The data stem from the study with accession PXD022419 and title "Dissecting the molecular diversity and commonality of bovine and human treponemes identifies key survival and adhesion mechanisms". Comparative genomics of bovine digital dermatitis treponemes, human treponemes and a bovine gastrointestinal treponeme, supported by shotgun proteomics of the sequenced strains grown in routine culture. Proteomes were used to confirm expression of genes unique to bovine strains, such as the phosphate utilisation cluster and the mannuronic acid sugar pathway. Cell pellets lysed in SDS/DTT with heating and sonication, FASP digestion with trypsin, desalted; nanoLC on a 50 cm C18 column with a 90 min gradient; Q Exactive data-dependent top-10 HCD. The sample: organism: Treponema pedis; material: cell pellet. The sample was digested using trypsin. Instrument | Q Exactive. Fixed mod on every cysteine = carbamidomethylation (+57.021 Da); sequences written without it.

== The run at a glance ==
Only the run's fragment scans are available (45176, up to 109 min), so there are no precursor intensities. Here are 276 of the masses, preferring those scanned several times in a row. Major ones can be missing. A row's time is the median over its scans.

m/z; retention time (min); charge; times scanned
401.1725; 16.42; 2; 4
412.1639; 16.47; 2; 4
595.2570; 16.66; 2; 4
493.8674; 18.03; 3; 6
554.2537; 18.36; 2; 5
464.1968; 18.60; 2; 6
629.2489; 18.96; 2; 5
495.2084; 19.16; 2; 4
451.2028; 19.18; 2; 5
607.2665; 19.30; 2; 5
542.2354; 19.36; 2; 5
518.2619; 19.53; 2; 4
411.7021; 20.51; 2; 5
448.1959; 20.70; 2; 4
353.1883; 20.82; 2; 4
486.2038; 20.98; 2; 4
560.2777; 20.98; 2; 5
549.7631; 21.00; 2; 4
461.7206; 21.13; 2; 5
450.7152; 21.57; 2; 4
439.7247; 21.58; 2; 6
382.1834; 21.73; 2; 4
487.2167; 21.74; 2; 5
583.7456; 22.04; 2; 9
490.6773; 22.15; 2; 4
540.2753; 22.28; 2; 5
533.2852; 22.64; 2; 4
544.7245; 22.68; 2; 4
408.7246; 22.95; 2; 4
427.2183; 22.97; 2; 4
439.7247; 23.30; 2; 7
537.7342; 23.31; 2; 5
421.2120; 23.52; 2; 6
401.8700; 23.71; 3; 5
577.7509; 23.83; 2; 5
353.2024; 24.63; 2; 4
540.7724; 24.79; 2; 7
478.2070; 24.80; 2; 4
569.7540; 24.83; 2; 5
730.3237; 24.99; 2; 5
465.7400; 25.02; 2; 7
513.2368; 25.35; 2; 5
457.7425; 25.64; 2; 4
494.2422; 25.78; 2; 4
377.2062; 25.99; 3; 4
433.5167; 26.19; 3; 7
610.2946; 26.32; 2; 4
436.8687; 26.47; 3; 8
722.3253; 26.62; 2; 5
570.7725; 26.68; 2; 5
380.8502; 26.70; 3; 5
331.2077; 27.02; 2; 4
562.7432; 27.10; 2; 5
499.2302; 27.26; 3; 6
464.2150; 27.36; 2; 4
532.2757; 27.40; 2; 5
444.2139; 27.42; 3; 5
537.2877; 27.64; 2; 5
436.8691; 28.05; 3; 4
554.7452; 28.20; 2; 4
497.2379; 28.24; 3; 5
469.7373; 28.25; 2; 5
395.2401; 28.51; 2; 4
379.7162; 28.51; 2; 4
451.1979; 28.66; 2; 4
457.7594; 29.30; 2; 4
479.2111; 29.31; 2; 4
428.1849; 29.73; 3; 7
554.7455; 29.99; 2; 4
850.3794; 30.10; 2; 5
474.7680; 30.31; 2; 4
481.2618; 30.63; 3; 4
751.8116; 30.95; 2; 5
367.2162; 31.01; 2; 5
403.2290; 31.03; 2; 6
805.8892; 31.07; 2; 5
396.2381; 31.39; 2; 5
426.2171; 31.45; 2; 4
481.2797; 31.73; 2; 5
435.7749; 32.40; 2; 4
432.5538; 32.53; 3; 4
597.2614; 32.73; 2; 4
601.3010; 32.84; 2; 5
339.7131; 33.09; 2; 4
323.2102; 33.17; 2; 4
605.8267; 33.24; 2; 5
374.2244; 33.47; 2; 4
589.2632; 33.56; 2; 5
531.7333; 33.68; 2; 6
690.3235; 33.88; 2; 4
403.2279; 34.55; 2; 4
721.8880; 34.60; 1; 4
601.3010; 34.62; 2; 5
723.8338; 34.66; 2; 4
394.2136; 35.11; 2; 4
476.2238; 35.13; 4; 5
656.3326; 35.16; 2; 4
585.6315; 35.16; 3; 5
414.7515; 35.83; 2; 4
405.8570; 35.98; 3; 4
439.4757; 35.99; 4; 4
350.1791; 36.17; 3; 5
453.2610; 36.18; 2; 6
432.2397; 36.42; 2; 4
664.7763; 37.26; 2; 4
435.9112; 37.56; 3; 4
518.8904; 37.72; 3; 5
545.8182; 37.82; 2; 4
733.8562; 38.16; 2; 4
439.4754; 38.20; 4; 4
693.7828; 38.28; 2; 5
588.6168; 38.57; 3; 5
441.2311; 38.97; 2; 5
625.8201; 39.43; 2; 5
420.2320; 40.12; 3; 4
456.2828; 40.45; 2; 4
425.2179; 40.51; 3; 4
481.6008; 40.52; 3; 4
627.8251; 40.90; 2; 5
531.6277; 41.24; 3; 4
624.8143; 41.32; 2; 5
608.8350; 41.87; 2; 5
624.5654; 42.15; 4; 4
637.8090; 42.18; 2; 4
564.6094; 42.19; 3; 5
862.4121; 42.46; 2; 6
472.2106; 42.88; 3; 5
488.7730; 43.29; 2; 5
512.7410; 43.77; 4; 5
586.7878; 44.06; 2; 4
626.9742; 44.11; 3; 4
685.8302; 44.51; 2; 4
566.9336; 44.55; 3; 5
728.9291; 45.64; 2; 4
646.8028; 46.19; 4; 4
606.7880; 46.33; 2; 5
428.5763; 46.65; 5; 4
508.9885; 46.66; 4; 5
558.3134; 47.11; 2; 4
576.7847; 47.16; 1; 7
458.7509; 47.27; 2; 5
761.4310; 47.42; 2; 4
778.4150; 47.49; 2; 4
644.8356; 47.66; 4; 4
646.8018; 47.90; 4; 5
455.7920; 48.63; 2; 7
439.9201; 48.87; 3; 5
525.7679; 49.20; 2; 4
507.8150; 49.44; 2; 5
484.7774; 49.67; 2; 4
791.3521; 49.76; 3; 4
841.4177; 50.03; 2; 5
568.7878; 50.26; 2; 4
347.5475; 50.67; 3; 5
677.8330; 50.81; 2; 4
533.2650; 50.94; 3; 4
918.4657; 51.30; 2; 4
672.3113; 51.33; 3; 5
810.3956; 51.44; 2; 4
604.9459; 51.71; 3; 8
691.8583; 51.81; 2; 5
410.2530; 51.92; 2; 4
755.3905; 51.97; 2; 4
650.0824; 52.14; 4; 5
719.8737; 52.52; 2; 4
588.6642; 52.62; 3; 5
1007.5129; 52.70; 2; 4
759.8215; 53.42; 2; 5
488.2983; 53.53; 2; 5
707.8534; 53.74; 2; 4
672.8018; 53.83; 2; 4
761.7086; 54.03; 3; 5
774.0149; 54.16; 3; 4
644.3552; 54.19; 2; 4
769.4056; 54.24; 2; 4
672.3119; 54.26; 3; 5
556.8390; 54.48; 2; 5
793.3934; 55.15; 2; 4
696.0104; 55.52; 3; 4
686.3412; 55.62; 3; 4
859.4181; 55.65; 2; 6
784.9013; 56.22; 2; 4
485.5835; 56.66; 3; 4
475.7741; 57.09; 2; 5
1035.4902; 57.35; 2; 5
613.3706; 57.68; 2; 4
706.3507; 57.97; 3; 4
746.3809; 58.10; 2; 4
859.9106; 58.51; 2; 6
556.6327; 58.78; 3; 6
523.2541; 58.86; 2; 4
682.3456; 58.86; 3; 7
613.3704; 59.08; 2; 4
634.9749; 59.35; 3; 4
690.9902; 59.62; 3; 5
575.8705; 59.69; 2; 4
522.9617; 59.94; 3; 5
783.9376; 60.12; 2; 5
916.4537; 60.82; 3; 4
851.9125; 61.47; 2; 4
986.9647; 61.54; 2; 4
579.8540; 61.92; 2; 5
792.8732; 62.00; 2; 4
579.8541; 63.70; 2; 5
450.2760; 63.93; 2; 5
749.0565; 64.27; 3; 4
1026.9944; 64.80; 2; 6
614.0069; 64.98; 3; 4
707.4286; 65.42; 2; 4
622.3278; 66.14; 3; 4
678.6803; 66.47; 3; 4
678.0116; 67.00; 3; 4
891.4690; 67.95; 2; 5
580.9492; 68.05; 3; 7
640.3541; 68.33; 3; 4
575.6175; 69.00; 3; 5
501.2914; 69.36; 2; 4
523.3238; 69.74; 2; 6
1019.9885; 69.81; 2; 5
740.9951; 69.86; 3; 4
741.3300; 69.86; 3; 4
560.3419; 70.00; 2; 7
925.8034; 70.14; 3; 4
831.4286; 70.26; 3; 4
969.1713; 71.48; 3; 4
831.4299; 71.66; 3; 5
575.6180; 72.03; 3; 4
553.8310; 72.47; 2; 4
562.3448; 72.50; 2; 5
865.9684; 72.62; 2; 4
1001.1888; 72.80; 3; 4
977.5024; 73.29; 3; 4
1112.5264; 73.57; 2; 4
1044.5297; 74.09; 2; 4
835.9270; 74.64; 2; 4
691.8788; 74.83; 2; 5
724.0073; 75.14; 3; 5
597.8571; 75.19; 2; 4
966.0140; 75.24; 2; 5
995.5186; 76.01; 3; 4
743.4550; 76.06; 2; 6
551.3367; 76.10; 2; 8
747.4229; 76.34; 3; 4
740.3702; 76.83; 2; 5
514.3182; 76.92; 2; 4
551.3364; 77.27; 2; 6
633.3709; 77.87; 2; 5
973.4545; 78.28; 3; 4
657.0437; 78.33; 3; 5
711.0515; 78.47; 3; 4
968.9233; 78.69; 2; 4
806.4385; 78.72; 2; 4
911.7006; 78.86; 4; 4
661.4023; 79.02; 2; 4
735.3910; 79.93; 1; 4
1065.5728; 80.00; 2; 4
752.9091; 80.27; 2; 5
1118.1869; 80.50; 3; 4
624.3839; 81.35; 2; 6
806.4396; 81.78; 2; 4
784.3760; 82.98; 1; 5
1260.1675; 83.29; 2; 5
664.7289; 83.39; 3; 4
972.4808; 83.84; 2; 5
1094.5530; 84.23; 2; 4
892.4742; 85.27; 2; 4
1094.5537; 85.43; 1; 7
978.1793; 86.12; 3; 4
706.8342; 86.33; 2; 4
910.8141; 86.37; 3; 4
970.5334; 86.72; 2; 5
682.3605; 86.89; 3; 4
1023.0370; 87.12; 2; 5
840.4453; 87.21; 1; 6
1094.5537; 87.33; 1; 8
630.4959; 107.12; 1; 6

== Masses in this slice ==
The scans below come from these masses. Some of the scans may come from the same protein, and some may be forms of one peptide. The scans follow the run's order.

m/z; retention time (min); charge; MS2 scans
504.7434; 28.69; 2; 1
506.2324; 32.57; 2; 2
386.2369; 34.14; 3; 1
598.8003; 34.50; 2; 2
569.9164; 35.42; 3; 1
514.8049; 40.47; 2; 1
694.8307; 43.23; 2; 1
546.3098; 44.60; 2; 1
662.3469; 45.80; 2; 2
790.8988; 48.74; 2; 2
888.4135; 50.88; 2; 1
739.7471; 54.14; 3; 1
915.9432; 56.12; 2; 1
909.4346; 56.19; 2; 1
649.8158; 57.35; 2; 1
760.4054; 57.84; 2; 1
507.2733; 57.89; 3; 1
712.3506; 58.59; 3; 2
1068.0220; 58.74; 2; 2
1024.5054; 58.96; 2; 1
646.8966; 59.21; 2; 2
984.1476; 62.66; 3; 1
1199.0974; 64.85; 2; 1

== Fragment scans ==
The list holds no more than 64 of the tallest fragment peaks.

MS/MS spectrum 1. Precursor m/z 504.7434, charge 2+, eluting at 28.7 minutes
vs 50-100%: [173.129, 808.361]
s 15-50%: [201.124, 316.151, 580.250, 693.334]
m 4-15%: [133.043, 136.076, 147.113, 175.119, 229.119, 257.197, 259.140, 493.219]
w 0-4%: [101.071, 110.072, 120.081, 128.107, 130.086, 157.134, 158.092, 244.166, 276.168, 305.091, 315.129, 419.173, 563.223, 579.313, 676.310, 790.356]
Rank 1: SLDLSGCTR (prob. 99%)
Matched peaks: 175.119 -> y1; 276.168 -> y2; 493.219 -> y4; 580.250 -> y5; 693.334 -> y6; 808.361 -> y7; 201.124 -> b2; 316.151 -> b3; 158.092 -> y1-NH3; 259.140 -> y2-NH3; 419.173 -> y3-NH3; 563.223 -> y5-NH3; 676.310 -> y6-NH3; 790.356 -> y7-H2O; 173.129 -> a2; 229.119 -> LD internal; 305.091 -> SGC internal; 133.043 -> immonium C(cam)

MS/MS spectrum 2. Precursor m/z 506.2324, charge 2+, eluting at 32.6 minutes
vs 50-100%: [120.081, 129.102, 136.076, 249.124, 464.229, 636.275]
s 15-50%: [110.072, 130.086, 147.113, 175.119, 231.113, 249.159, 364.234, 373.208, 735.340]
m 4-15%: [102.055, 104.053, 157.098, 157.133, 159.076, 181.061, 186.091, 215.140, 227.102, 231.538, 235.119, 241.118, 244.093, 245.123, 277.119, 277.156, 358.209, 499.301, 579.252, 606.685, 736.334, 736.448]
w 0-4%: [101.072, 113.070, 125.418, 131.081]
Rank 1: EFVGDAMSR (prob. 90%)
Matched peaks: 175.119 -> y1; 464.229 -> y4; 579.252 -> y5; 636.275 -> y6; 735.340 -> y7; 277.119 -> b2; 245.123 -> y2-NH3; 102.055 -> a1; 249.124 -> a2; 129.102 -> VG-CO internal; 157.098 -> VG internal; 244.093 -> GDA internal; 104.053 -> immonium M; 120.081 -> immonium F

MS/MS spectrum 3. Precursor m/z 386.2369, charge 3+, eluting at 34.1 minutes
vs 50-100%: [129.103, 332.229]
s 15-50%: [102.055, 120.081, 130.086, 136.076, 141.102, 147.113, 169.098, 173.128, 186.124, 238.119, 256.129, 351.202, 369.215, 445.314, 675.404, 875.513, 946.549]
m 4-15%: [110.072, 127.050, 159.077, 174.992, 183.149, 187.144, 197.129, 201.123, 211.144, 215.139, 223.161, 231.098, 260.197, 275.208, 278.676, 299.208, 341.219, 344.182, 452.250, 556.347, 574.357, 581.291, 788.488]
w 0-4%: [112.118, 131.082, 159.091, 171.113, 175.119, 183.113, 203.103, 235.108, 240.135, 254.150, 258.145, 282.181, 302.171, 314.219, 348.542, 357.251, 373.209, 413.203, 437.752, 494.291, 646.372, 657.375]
Rank 1: LPASLTEIGKK (prob. 99%)
Matched peaks: 147.113 -> y1; 275.208 -> y2; 332.229 -> y3; 445.314 -> y4; 223.161 -> y4 2+; 574.357 -> y5; 675.404 -> y6; 788.488 -> y7; 875.513 -> y8; 946.549 -> y9; 348.542 -> y10 3+; 211.144 -> b2; 282.181 -> b3; 369.215 -> b4; 129.103 -> y1-H2O; 130.086 -> y1-NH3; 314.219 -> y3-H2O; 556.347 -> y5-H2O; 278.676 -> y5-H2O 2+; 351.202 -> b4-H2O; 183.149 -> a2; 341.219 -> a4; 238.119 -> PAS-H2O internal; 256.129 -> PAS internal; 299.208 -> IGK internal; 302.171 -> SLT internal; 344.182 -> LTE internal; 373.209 -> ASLT internal; 102.055 -> immonium E

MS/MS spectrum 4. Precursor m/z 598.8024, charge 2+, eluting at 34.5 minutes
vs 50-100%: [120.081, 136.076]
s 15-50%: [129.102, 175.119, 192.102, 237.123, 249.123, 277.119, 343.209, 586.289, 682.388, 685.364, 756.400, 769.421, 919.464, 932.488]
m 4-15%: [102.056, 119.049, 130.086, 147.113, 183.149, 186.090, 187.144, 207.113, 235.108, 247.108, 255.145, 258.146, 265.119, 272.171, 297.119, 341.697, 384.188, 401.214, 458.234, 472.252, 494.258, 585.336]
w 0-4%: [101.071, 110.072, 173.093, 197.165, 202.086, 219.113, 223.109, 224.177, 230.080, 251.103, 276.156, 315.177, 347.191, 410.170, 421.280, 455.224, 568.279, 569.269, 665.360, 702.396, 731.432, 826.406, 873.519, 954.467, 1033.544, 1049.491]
Rank 1: YTYSPIAPER (prob. 98%)
Matched peaks: 175.119 -> y1; 401.214 -> y3; 472.252 -> y4; 585.336 -> y5; 682.388 -> y6; 341.697 -> y6 2+; 769.421 -> y7; 932.488 -> y8; 265.119 -> b2; 384.188 -> y3-NH3; 455.224 -> y4-NH3; 665.360 -> y6-NH3; 458.234 -> y8-NH3 2+; 247.108 -> b2-H2O; 410.170 -> b3-H2O; 237.123 -> a2; 102.056 -> immonium E; 136.076 -> immonium Y
Likely also present: KLQGQFFAEK (2+, m/z 598.33): 147.113 -> y1; 276.156 -> y2; 347.191 -> y3; 494.258 -> y4; 702.396 -> b6; 826.406 -> y7; 954.467 -> y8

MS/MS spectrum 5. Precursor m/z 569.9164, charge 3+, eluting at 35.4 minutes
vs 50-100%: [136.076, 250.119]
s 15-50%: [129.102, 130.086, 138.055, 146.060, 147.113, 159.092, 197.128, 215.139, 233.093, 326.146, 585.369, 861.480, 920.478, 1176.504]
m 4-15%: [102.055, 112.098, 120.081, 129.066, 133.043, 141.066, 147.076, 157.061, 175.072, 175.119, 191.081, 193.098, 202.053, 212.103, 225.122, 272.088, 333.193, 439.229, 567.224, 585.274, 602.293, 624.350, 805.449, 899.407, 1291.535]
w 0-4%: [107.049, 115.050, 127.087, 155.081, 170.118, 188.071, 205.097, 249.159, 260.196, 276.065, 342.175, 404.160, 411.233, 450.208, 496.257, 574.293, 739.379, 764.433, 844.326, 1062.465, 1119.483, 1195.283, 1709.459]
Rank 1: ELSSDGGYCDKYWK (prob. 99%)
Matched peaks: 147.113 -> y1; 333.193 -> y2; 496.257 -> y3; 624.350 -> y4; 739.379 -> y5; 899.407 -> y6; 450.208 -> y6 2+; 1062.465 -> y7; 1119.483 -> y8; 1176.504 -> y9; 1291.535 -> y10; 129.102 -> y1-H2O; 130.086 -> y1-NH3; 225.122 -> b2-H2O; 102.055 -> a1; 215.139 -> a2; 404.160 -> CDK internal; 567.224 -> YCDK internal; 133.043 -> immonium C(cam); 136.076 -> immonium Y; 159.092 -> immonium W

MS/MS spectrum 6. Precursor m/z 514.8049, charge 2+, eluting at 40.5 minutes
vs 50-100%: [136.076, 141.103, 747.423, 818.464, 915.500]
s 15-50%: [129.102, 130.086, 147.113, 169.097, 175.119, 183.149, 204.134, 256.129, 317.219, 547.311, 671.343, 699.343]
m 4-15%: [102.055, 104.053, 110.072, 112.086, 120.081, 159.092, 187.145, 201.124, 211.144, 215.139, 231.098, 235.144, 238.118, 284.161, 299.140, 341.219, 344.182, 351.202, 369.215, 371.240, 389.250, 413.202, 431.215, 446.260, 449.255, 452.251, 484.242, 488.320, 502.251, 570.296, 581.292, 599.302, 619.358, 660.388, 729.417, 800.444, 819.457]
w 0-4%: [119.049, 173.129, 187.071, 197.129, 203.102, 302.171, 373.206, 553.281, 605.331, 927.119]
Against scan 3, this peptide measures about 128.09 Da lighter. Shared peaks include scan 3's b2, b4 and y1. Shifted by that mass: scan 3's y3 to 204.134 (y2 here), y4 to 317.219 (y3 here), y5 to 446.260 (y4 here), y6 to 547.311 (y5 here), y7 to 660.388 (y6 here).
Rank 1: LPASLTEIGK (prob. 99%)
Matched peaks: 147.113 -> y1; 204.134 -> y2; 317.219 -> y3; 446.260 -> y4; 547.311 -> y5; 660.388 -> y6; 747.423 -> y7; 818.464 -> y8; 915.500 -> y9; 211.144 -> b2; 369.215 -> b4; 129.102 -> y1-H2O; 130.086 -> y1-NH3; 729.417 -> y7-H2O; 800.444 -> y8-H2O; 449.255 -> y9-H2O 2+; 351.202 -> b4-H2O; 183.149 -> a2; 341.219 -> a4; 141.103 -> PA-CO internal; 169.097 -> PA internal; 173.129 -> SL-CO internal; 187.145 -> LT-CO internal; 197.129 -> LT-H2O internal; 201.124 -> SL internal; 203.102 -> TE-CO internal; 215.139 -> LT internal; 231.098 -> TE internal; 238.118 -> PAS-H2O internal; 256.129 -> PAS internal; 284.161 -> SLT-H2O internal; 302.171 -> SLT internal; 344.182 -> LTE internal; 373.206 -> ASLT internal; 431.215 -> SLTE internal; 599.302 -> PASLTE internal; 102.055 -> immonium E

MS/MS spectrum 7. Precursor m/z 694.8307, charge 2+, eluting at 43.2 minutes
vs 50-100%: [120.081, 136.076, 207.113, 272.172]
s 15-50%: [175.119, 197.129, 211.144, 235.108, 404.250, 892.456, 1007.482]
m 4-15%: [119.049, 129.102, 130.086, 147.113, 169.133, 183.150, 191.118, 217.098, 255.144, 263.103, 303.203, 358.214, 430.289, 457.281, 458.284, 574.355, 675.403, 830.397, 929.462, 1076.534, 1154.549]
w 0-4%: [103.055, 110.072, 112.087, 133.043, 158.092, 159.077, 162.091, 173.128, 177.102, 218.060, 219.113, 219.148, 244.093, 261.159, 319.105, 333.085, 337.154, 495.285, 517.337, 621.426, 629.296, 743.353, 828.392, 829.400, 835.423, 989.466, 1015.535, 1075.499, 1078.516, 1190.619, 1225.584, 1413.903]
Rank 1: YAFDGCTGLTGVK (prob. 99%)
Matched peaks: 147.113 -> y1; 303.203 -> y3; 404.250 -> y4; 517.337 -> y5; 574.355 -> y6; 675.403 -> y7; 892.456 -> y9; 1007.482 -> y10; 1154.549 -> y11; 1225.584 -> y12; 235.108 -> b2; 129.102 -> y1-H2O; 130.086 -> y1-NH3; 989.466 -> y10-H2O; 217.098 -> b2-H2O; 207.113 -> a2; 159.077 -> TG internal; 191.118 -> AF-CO internal; 218.060 -> GC internal; 219.113 -> AF internal; 263.103 -> FD internal; 319.105 -> GCT internal; 333.085 -> DGC internal; 120.081 -> immonium F; 133.043 -> immonium C(cam); 136.076 -> immonium Y

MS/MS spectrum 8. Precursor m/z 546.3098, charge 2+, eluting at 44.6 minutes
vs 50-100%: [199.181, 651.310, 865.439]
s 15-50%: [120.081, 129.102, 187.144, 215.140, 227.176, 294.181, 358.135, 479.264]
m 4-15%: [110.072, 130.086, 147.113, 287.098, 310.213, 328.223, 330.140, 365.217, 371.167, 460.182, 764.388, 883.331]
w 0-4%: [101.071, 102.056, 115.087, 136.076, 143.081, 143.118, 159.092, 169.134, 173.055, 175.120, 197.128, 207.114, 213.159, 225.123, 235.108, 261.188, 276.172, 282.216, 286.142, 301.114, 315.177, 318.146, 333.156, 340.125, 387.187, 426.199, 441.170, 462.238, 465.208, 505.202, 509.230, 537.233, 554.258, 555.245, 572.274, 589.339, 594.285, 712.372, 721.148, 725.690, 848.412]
Rank 1: LITIGDNAFK (prob. 99%)
Matched peaks: 147.113 -> y1; 294.181 -> y2; 365.217 -> y3; 479.264 -> y4; 594.285 -> y5; 651.310 -> y6; 764.388 -> y7; 865.439 -> y8; 227.176 -> b2; 328.223 -> b3; 129.102 -> y1-H2O; 130.086 -> y1-NH3; 276.172 -> y2-H2O; 462.238 -> y4-NH3; 848.412 -> y8-NH3; 310.213 -> b3-H2O; 199.181 -> a2; 173.055 -> GD internal; 187.144 -> IT-CO internal; 197.128 -> IT-H2O internal; 215.140 -> IT internal; 286.142 -> IGD internal; 287.098 -> GDN internal; 301.114 -> DNA internal; 333.156 -> NAF internal; 358.135 -> GDNA internal; 387.187 -> TIGD internal; 120.081 -> immonium F

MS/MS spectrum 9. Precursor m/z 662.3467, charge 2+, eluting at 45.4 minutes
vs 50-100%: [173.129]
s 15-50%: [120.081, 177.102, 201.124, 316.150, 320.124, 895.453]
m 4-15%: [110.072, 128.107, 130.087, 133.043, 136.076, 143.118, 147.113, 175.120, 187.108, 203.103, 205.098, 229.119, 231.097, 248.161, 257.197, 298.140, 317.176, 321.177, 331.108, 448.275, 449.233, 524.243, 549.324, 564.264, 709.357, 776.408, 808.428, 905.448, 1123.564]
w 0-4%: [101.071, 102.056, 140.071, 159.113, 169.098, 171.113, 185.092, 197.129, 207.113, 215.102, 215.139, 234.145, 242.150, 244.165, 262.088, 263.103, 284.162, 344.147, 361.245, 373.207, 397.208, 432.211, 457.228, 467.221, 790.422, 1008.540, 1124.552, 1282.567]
Rank 1: SIDLSVCTSLTK (prob. 99%)
Matched peaks: 147.113 -> y1; 248.161 -> y2; 361.245 -> y3; 448.275 -> y4; 549.324 -> y5; 709.357 -> y6; 808.428 -> y7; 895.453 -> y8; 1008.540 -> y9; 1123.564 -> y10; 201.124 -> b2; 316.150 -> b3; 130.087 -> y1-NH3; 298.140 -> b3-H2O; 173.129 -> a2; 159.113 -> SV-CO internal; 169.098 -> SV-H2O internal; 187.108 -> SV internal; 197.129 -> LT-H2O internal; 215.139 -> LT internal; 229.119 -> ID internal; 262.088 -> CT internal; 133.043 -> immonium C(cam)
Likely also present: GFDVELVDQSSK (2+, m/z 662.32): 205.098 -> b2; 234.145 -> y2; 320.124 -> b3; 321.177 -> y3; 449.233 -> y4; 564.264 -> y5

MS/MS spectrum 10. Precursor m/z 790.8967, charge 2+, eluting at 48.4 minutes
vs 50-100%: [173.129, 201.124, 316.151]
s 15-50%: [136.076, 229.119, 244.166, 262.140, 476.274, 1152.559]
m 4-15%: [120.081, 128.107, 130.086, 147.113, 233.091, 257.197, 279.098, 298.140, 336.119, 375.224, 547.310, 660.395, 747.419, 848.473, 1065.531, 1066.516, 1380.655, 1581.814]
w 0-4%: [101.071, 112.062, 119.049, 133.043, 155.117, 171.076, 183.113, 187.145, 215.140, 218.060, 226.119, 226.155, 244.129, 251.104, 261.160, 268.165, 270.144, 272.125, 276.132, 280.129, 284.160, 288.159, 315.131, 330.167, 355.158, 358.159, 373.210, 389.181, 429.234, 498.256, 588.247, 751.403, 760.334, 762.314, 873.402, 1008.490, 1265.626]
Rank 1: SIDLSGCTSLATIDK (prob. 99%)
Matched peaks: 147.113 -> y1; 262.140 -> y2; 375.224 -> y3; 476.274 -> y4; 547.310 -> y5; 660.395 -> y6; 747.419 -> y7; 848.473 -> y8; 1065.531 -> y10; 1152.559 -> y11; 1265.626 -> y12; 1380.655 -> y13; 201.124 -> b2; 316.151 -> b3; 429.234 -> b4; 130.086 -> y1-NH3; 244.129 -> y2-H2O; 183.113 -> b2-H2O; 298.140 -> b3-H2O; 498.256 -> b5-H2O; 173.129 -> a2; 288.159 -> a3; 187.145 -> TI-CO internal; 215.140 -> TI internal; 218.060 -> GC internal; 229.119 -> ID internal; 330.167 -> TID internal; 373.210 -> TSLA internal; 133.043 -> immonium C(cam)

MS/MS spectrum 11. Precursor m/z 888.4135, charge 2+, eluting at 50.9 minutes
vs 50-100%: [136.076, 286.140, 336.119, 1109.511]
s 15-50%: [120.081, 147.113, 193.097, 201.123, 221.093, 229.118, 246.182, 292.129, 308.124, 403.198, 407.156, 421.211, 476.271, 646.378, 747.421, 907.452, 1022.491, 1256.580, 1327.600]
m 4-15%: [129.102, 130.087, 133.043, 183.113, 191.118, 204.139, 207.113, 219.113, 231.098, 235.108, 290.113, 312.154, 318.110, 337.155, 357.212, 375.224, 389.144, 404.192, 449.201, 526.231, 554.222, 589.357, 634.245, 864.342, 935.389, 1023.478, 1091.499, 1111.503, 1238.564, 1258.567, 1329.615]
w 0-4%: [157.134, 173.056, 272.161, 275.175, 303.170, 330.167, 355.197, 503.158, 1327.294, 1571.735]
Rank 1: IDGYAFSDCTGLTEVK (prob. 99%)
Matched peaks: 147.113 -> y1; 246.182 -> y2; 375.224 -> y3; 476.271 -> y4; 589.357 -> y5; 646.378 -> y6; 747.421 -> y7; 907.452 -> y8; 1022.491 -> y9; 1109.511 -> y10; 1256.580 -> y11; 1327.600 -> y12; 229.118 -> b2; 286.140 -> b3; 449.201 -> b4; 129.102 -> y1-H2O; 130.087 -> y1-NH3; 357.212 -> y3-H2O; 1091.499 -> y10-H2O; 1238.564 -> y11-H2O; 201.123 -> a2; 421.211 -> a4; 173.056 -> DG internal; 191.118 -> AF-CO internal; 193.097 -> GY-CO internal; 207.113 -> YA-CO internal; 219.113 -> AF internal; 221.093 -> GY internal; 231.098 -> TE internal; 235.108 -> YA internal; 272.161 -> TGL internal; 292.129 -> GYA internal; 312.154 -> TEV-H2O internal; 330.167 -> TEV internal; 336.119 -> DGY internal; 407.156 -> DGYA internal; 120.081 -> immonium F; 133.043 -> immonium C(cam); 136.076 -> immonium Y

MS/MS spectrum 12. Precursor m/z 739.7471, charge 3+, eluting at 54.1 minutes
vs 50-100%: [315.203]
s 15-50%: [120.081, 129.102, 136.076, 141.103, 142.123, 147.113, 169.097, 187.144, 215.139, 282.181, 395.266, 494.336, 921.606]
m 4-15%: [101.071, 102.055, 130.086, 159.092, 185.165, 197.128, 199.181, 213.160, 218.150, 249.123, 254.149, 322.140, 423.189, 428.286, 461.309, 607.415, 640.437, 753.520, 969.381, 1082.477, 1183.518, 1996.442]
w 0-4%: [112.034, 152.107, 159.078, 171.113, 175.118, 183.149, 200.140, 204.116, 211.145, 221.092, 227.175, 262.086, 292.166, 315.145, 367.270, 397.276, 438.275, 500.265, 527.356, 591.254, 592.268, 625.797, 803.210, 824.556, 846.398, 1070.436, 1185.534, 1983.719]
Rank 1: ITGYTCTKEELPAILVIPAK (prob. 99%)
Matched peaks: 147.113 -> y1; 218.150 -> y2; 315.203 -> y3; 428.286 -> y4; 527.356 -> y5; 640.437 -> y6; 753.520 -> y7; 824.556 -> y8; 921.606 -> y9; 461.309 -> y9 2+; 215.139 -> b2; 1183.518 -> b10; 592.268 -> b10 2+; 129.102 -> y1-H2O; 130.086 -> y1-NH3; 200.140 -> y2-H2O; 197.128 -> b2-H2O; 254.149 -> b3-H2O; 187.144 -> a2; 141.103 -> PA-CO internal; 159.078 -> TG internal; 169.097 -> PA internal; 183.149 -> LP-CO internal; 185.165 -> LV-CO internal; 199.181 -> IL-CO internal; 211.145 -> LP internal; 213.160 -> LV internal; 221.092 -> GY internal; 227.175 -> IL internal; 262.086 -> TC internal; 282.181 -> LPA internal; 322.140 -> TGY internal; 395.266 -> LPAI internal; 423.189 -> TGYT internal; 494.336 -> PAILV internal; 607.415 -> PAILVI internal; 102.055 -> immonium E; 136.076 -> immonium Y

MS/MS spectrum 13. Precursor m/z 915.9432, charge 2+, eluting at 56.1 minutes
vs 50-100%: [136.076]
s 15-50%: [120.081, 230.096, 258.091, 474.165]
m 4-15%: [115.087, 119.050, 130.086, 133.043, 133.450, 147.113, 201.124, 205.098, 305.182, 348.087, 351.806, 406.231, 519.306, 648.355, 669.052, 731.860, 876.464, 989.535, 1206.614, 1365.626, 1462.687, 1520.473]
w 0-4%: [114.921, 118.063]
Rank 1: FGYPCTDIEVELTSAK via the M+1 peak (prob. 90%)
Matched peaks: 147.113 -> y1; 305.182 -> y3; 406.231 -> y4; 519.306 -> y5; 648.355 -> y6; 876.464 -> y8; 989.535 -> y9; 1462.687 -> y13; 731.860 -> y13 2+; 205.098 -> b2; 130.086 -> y1-NH3; 201.124 -> y2-NH3; 230.096 -> PC-CO internal; 258.091 -> PC internal; 474.165 -> PCTD internal; 120.081 -> immonium F; 133.043 -> immonium C(cam); 136.076 -> immonium Y

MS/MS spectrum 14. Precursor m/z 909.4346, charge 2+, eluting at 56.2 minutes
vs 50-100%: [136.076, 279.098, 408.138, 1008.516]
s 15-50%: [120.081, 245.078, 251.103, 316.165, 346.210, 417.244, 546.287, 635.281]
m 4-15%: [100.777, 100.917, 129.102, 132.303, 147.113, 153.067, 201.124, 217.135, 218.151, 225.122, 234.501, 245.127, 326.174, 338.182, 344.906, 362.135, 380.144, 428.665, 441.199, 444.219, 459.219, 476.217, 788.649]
Rank 1: YDELTSTPFAFEAGAAK (prob. 99%)
Matched peaks: 147.113 -> y1; 218.151 -> y2; 346.210 -> y4; 417.244 -> y5; 546.287 -> y6; 1008.516 -> y10; 279.098 -> b2; 408.138 -> b3; 129.102 -> y1-H2O; 201.124 -> y2-NH3; 251.103 -> a2; 380.144 -> a3; 217.135 -> PF-CO internal; 245.078 -> DE internal; 245.127 -> PF internal; 316.165 -> PFA internal; 120.081 -> immonium F; 136.076 -> immonium Y

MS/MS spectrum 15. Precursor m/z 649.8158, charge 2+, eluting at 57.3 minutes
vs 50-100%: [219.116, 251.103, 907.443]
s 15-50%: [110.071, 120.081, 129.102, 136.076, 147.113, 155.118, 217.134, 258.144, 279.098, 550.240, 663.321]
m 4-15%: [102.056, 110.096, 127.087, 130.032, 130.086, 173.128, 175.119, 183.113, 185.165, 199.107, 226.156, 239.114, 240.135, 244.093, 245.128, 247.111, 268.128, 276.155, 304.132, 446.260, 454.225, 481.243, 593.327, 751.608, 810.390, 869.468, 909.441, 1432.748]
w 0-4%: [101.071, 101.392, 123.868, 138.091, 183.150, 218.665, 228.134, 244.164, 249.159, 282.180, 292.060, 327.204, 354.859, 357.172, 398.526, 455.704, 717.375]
Rank 1: DYIPFLCGSAR (prob. 90%)
Matched peaks: 175.119 -> y1; 550.240 -> y5; 663.321 -> y6; 810.390 -> y7; 907.443 -> y8; 454.225 -> y8 2+; 279.098 -> b2; 251.103 -> a2; 217.134 -> PF-CO internal; 245.128 -> PF internal; 120.081 -> immonium F; 136.076 -> immonium Y
Likely also present: M(ox)VGTLPDTHLYIFGIEK (3+, m/z 650.67): 147.113 -> y1; 247.111 -> b2; 276.155 -> y2; 304.132 -> b3; 446.260 -> y4; 593.327 -> y5; 869.468 -> y7; 1432.748 -> y12

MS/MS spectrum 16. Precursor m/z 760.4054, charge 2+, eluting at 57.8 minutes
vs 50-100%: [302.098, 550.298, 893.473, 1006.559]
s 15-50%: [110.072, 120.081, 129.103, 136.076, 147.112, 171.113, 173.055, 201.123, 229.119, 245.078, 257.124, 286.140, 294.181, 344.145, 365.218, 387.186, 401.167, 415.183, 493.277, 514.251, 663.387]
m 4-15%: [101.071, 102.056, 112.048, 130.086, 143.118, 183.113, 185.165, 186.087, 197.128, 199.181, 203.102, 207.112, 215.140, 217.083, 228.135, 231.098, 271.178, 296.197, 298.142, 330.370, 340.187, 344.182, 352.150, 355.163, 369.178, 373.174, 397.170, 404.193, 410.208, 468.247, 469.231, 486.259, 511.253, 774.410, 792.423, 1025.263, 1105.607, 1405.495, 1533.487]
Rank 1: IGDEVITEIGGAAFK (prob. 99%)
Matched peaks: 147.112 -> y1; 294.181 -> y2; 365.218 -> y3; 493.277 -> y5; 550.298 -> y6; 663.387 -> y7; 792.423 -> y8; 893.473 -> y9; 1006.559 -> y10; 171.113 -> b2; 286.140 -> b3; 415.183 -> b4; 514.251 -> b5; 129.103 -> y1-H2O; 130.086 -> y1-NH3; 774.410 -> y8-H2O; 397.170 -> b4-H2O; 143.118 -> a2; 387.186 -> a4; 486.259 -> a5; 173.055 -> GD internal; 186.087 -> GGA internal; 197.128 -> IT-H2O internal; 201.123 -> EV-CO internal; 203.102 -> TE-CO internal; 215.140 -> IT internal; 217.083 -> DE-CO internal; 228.135 -> IGG internal; 229.119 -> EV internal; 231.098 -> TE internal; 245.078 -> DE internal; 257.124 -> GGAA internal; 302.098 -> GDE internal; 344.145 -> DEV internal; 344.182 -> ITE internal; 401.167 -> GDEV internal; 102.056 -> immonium E; 120.081 -> immonium F

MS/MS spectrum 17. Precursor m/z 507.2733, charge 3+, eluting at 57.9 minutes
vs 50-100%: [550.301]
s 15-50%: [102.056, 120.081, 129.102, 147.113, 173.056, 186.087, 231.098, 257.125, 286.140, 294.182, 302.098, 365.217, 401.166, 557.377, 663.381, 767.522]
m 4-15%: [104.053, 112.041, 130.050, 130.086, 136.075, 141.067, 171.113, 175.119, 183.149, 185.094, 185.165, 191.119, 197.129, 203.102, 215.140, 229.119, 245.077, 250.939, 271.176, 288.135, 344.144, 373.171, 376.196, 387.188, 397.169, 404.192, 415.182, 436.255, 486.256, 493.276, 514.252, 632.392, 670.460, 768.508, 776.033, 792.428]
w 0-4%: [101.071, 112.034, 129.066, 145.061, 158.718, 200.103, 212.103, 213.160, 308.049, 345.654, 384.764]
The same neutral mass as scan 16, at another charge and at about the same time. The peaks in common include scan 16's b5, y1, y2, y3, y5, y6, y7 and y8.
Rank 1: IGDEVITEIGGAAFK (prob. 99%)
Matched peaks: 147.113 -> y1; 294.182 -> y2; 365.217 -> y3; 436.255 -> y4; 493.276 -> y5; 550.301 -> y6; 663.381 -> y7; 792.428 -> y8; 171.113 -> b2; 286.140 -> b3; 415.182 -> b4; 514.252 -> b5; 129.102 -> y1-H2O; 130.086 -> y1-NH3; 397.169 -> b4-H2O; 387.188 -> a4; 486.256 -> a5; 186.087 -> GGA internal; 200.103 -> GAA internal; 257.125 -> GGAA internal; 302.098 -> GDE internal; 344.144 -> DEV internal; 401.166 -> GDEV internal; 102.056 -> immonium E; 120.081 -> immonium F

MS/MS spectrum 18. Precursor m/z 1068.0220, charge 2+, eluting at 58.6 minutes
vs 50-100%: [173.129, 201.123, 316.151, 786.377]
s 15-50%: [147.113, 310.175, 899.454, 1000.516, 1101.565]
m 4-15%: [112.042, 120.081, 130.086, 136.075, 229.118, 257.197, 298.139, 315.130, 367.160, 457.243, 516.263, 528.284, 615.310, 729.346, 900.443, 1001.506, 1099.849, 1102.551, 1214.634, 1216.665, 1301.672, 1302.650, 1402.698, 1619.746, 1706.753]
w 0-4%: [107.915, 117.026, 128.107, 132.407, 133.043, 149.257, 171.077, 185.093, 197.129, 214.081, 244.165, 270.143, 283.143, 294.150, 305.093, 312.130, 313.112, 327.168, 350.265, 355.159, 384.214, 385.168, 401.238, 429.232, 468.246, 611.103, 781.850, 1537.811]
Rank 1: SIDLSGCTSLTTIGNSAFYK (prob. 99%)
Matched peaks: 147.113 -> y1; 310.175 -> y2; 457.243 -> y3; 528.284 -> y4; 615.310 -> y5; 729.346 -> y6; 786.377 -> y7; 899.454 -> y8; 1000.516 -> y9; 1101.565 -> y10; 1214.634 -> y11; 1301.672 -> y12; 1402.698 -> y13; 1619.746 -> y15; 201.123 -> b2; 316.151 -> b3; 429.232 -> b4; 516.263 -> b5; 130.086 -> y1-NH3; 298.139 -> b3-H2O; 173.129 -> a2; 401.238 -> a4; 229.118 -> ID internal; 305.093 -> SGC internal; 120.081 -> immonium F; 133.043 -> immonium C(cam); 136.075 -> immonium Y

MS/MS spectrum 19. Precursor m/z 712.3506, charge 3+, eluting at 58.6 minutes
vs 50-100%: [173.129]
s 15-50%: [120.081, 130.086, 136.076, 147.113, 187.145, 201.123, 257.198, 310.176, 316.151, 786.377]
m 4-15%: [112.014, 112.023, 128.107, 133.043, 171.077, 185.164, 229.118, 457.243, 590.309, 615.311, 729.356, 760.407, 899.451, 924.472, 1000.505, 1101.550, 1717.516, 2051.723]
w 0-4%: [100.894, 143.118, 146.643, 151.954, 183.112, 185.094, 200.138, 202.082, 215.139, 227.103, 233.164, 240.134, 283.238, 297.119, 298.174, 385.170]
Same neutral mass as scan 18, in a different charge state and at about the same time. Shared peaks include that scan's y2, y3, y5, y6, y7, y8, y9 and y10.
Rank 1: SIDLSGCTSLTTIGNSAFYK (prob. 99%)
Matched peaks: 147.113 -> y1; 310.176 -> y2; 457.243 -> y3; 615.311 -> y5; 729.356 -> y6; 786.377 -> y7; 899.451 -> y8; 1000.505 -> y9; 1101.550 -> y10; 201.123 -> b2; 316.151 -> b3; 130.086 -> y1-NH3; 183.112 -> b2-H2O; 173.129 -> a2; 187.145 -> LT-CO internal; 202.082 -> NS internal; 215.139 -> LT internal; 229.118 -> ID internal; 120.081 -> immonium F; 133.043 -> immonium C(cam); 136.076 -> immonium Y

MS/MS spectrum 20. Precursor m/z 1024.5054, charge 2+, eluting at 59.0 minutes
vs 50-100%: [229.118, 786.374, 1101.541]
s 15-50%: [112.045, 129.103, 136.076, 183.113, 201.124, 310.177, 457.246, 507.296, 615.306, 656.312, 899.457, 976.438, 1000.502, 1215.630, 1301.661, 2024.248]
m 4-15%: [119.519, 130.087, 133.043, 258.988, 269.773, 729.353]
Rank 1: LDLSGCTSLTTIGNSAFYK (prob. 50%) / IDLSGCTSLTTIGNSAFYK (prob. 50%)
Matched peaks (top candidate): 310.177 -> y2; 457.246 -> y3; 615.306 -> y5; 729.353 -> y6; 786.374 -> y7; 899.457 -> y8; 1000.502 -> y9; 1101.541 -> y10; 1301.661 -> y12; 229.118 -> b2; 129.103 -> y1-H2O; 130.087 -> y1-NH3; 201.124 -> a2; 133.043 -> immonium C(cam); 136.076 -> immonium Y

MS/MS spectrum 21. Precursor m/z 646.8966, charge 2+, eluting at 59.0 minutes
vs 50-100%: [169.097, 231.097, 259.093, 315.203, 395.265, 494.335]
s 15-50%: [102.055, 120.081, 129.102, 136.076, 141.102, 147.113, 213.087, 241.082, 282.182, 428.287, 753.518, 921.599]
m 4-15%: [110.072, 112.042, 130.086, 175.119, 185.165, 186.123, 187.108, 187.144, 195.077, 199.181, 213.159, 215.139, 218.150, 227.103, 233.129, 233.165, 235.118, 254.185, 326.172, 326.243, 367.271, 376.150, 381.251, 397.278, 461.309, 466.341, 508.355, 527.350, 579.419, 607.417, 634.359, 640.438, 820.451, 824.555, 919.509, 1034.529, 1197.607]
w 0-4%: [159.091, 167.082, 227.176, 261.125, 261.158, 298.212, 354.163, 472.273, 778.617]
Against scan 12, the neutral mass is about 924.44 Da lighter. The peaks in common include that scan's y3, y4, y5, y6, y7, y8, y9 and y9 2+.
Rank 1: EELPAILVIPAK (prob. 99%)
Matched peaks: 147.113 -> y1; 218.150 -> y2; 315.203 -> y3; 428.287 -> y4; 527.350 -> y5; 640.438 -> y6; 753.518 -> y7; 824.555 -> y8; 921.599 -> y9; 461.309 -> y9 2+; 259.093 -> b2; 129.102 -> y1-H2O; 130.086 -> y1-NH3; 241.082 -> b2-H2O; 354.163 -> b3-H2O; 102.055 -> a1; 231.097 -> a2; 141.102 -> PA-CO internal; 169.097 -> PA internal; 185.165 -> LV-CO internal; 199.181 -> IL-CO internal; 213.159 -> LV internal; 227.176 -> IL internal; 282.182 -> LPA internal; 298.212 -> AIL internal; 326.243 -> ILV internal; 381.251 -> VIPA internal; 395.265 -> LPAI internal; 397.278 -> AILV internal; 494.335 -> PAILV internal; 607.417 -> PAILVI internal

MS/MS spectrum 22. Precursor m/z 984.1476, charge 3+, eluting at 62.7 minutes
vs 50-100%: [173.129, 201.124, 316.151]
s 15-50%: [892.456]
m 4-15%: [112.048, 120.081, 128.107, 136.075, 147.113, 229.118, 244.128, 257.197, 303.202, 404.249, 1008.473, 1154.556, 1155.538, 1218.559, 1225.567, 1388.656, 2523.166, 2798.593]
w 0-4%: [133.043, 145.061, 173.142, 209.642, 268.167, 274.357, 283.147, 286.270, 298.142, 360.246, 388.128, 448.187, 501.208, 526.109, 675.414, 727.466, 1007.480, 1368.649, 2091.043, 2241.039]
Against scan 10, this peptide measures about 1369.64 Da heavier. The peaks in common include scan 10's b2, b3 and y1.
Rank 1: SIDLSGCTSLATIDKYAFDGCTGLTGVK (prob. 90%)
Matched peaks: 147.113 -> y1; 303.202 -> y3; 404.249 -> y4; 675.414 -> y7; 892.456 -> y9; 1007.480 -> y10; 1154.556 -> y11; 1388.656 -> y13; 201.124 -> b2; 316.151 -> b3; 298.142 -> b3-H2O; 173.129 -> a2; 145.061 -> SG internal; 229.118 -> ID internal; 244.128 -> DK internal; 120.081 -> immonium F; 133.043 -> immonium C(cam); 136.075 -> immonium Y

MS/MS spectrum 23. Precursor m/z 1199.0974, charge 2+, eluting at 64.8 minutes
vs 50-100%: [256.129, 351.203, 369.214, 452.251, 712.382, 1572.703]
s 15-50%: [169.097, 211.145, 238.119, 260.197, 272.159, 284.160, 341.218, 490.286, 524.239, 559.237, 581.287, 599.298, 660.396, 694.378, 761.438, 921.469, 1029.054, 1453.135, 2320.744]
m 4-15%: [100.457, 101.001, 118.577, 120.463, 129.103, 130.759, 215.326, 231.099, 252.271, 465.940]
Rank 1: LPASLTEIGSSAFSDCTGLTELK (prob. 90%)
Matched peaks: 260.197 -> y2; 490.286 -> y4; 660.396 -> y6; 761.438 -> y7; 921.469 -> y8; 1572.703 -> y15; 211.145 -> b2; 369.214 -> b4; 712.382 -> b7; 129.103 -> y1-H2O; 351.203 -> b4-H2O; 694.378 -> b7-H2O; 341.218 -> a4; 169.097 -> PA internal; 231.099 -> TE internal; 238.119 -> PAS-H2O internal; 256.129 -> PAS internal; 272.159 -> ASL internal

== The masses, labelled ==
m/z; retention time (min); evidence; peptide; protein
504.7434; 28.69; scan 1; SLDLSGCTR; Surface antigen BspA (S6A3Q6)
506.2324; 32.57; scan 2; EFVGDAMSR; fusA-1
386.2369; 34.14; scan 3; LPASLTEIGKK; Surface antigen BspA (S6A3Q6)
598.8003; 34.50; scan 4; YTYSPIAPER; fusA-1
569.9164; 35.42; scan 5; ELSSDGGYCDKYWK; Surface antigen BspA (S6A3Q6)
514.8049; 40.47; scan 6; LPASLTEIGK; Surface antigen BspA (S6A3Q6)
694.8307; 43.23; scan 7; YAFDGCTGLTGVK; Surface antigen BspA (S6A3Q6)
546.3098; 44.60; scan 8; LITIGDNAFK; Surface antigen BspA (S6A3Q6)
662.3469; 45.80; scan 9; SIDLSVCTSLTK; Surface antigen BspA (S6A3Q6)
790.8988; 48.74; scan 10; SIDLSGCTSLATIDK; Surface antigen BspA (S6A3Q6)
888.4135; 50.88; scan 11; IDGYAFSDCTGLTEVK; Surface antigen BspA (S6A3Q6)
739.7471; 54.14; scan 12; ITGYTCTKEELPAILVIPAK; Surface antigen BspA (S6A3Q6)
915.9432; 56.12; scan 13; FGYPCTDIEVELTSAK via the M+1 peak; fusA-1
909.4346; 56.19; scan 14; YDELTSTPFAFEAGAAK; fusA-1
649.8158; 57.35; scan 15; DYIPFLCGSAR; fusA-1
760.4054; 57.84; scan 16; IGDEVITEIGGAAFK; Surface antigen BspA (S6A3Q6)
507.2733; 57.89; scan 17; IGDEVITEIGGAAFK; Surface antigen BspA (S6A3Q6)
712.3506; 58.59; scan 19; SIDLSGCTSLTTIGNSAFYK; Surface antigen BspA (S6A3Q6)
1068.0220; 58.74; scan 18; SIDLSGCTSLTTIGNSAFYK; Surface antigen BspA (S6A3Q6)
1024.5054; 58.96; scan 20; LDLSGCTSLTTIGNSAFYK (I or L uncertain); Surface antigen BspA (S6A3Q6)
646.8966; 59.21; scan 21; EELPAILVIPAK; Surface antigen BspA (S6A3Q6)
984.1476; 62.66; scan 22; SIDLSGCTSLATIDKYAFDGCTGLTGVK; Surface antigen BspA (S6A3Q6)
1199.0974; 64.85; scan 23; LPASLTEIGSSAFSDCTGLTELK; Surface antigen BspA (S6A3Q6)

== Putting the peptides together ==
- Scans 1, 3, 5, 6, 7, 8, 9, 10, 11, 12, 16, 17, 18, 19, 20, 21, 22 and 23: 16 peptides of Surface antigen BspA (TPE_1291, S6A3Q6, Treponema pedis). These scans cover residues 75-109, 117-135, 141-160, 166-216, 237-255, 262-300 and 351-364 of its 366 residues.
- Scans 2, 4, 13, 14 and 15: 5 peptides of Elongation factor G (fusA-1, S6A309, Treponema pedis). These scans cover residues 194-203, 252-262, 564-596 and 623-631 of its 688 residues.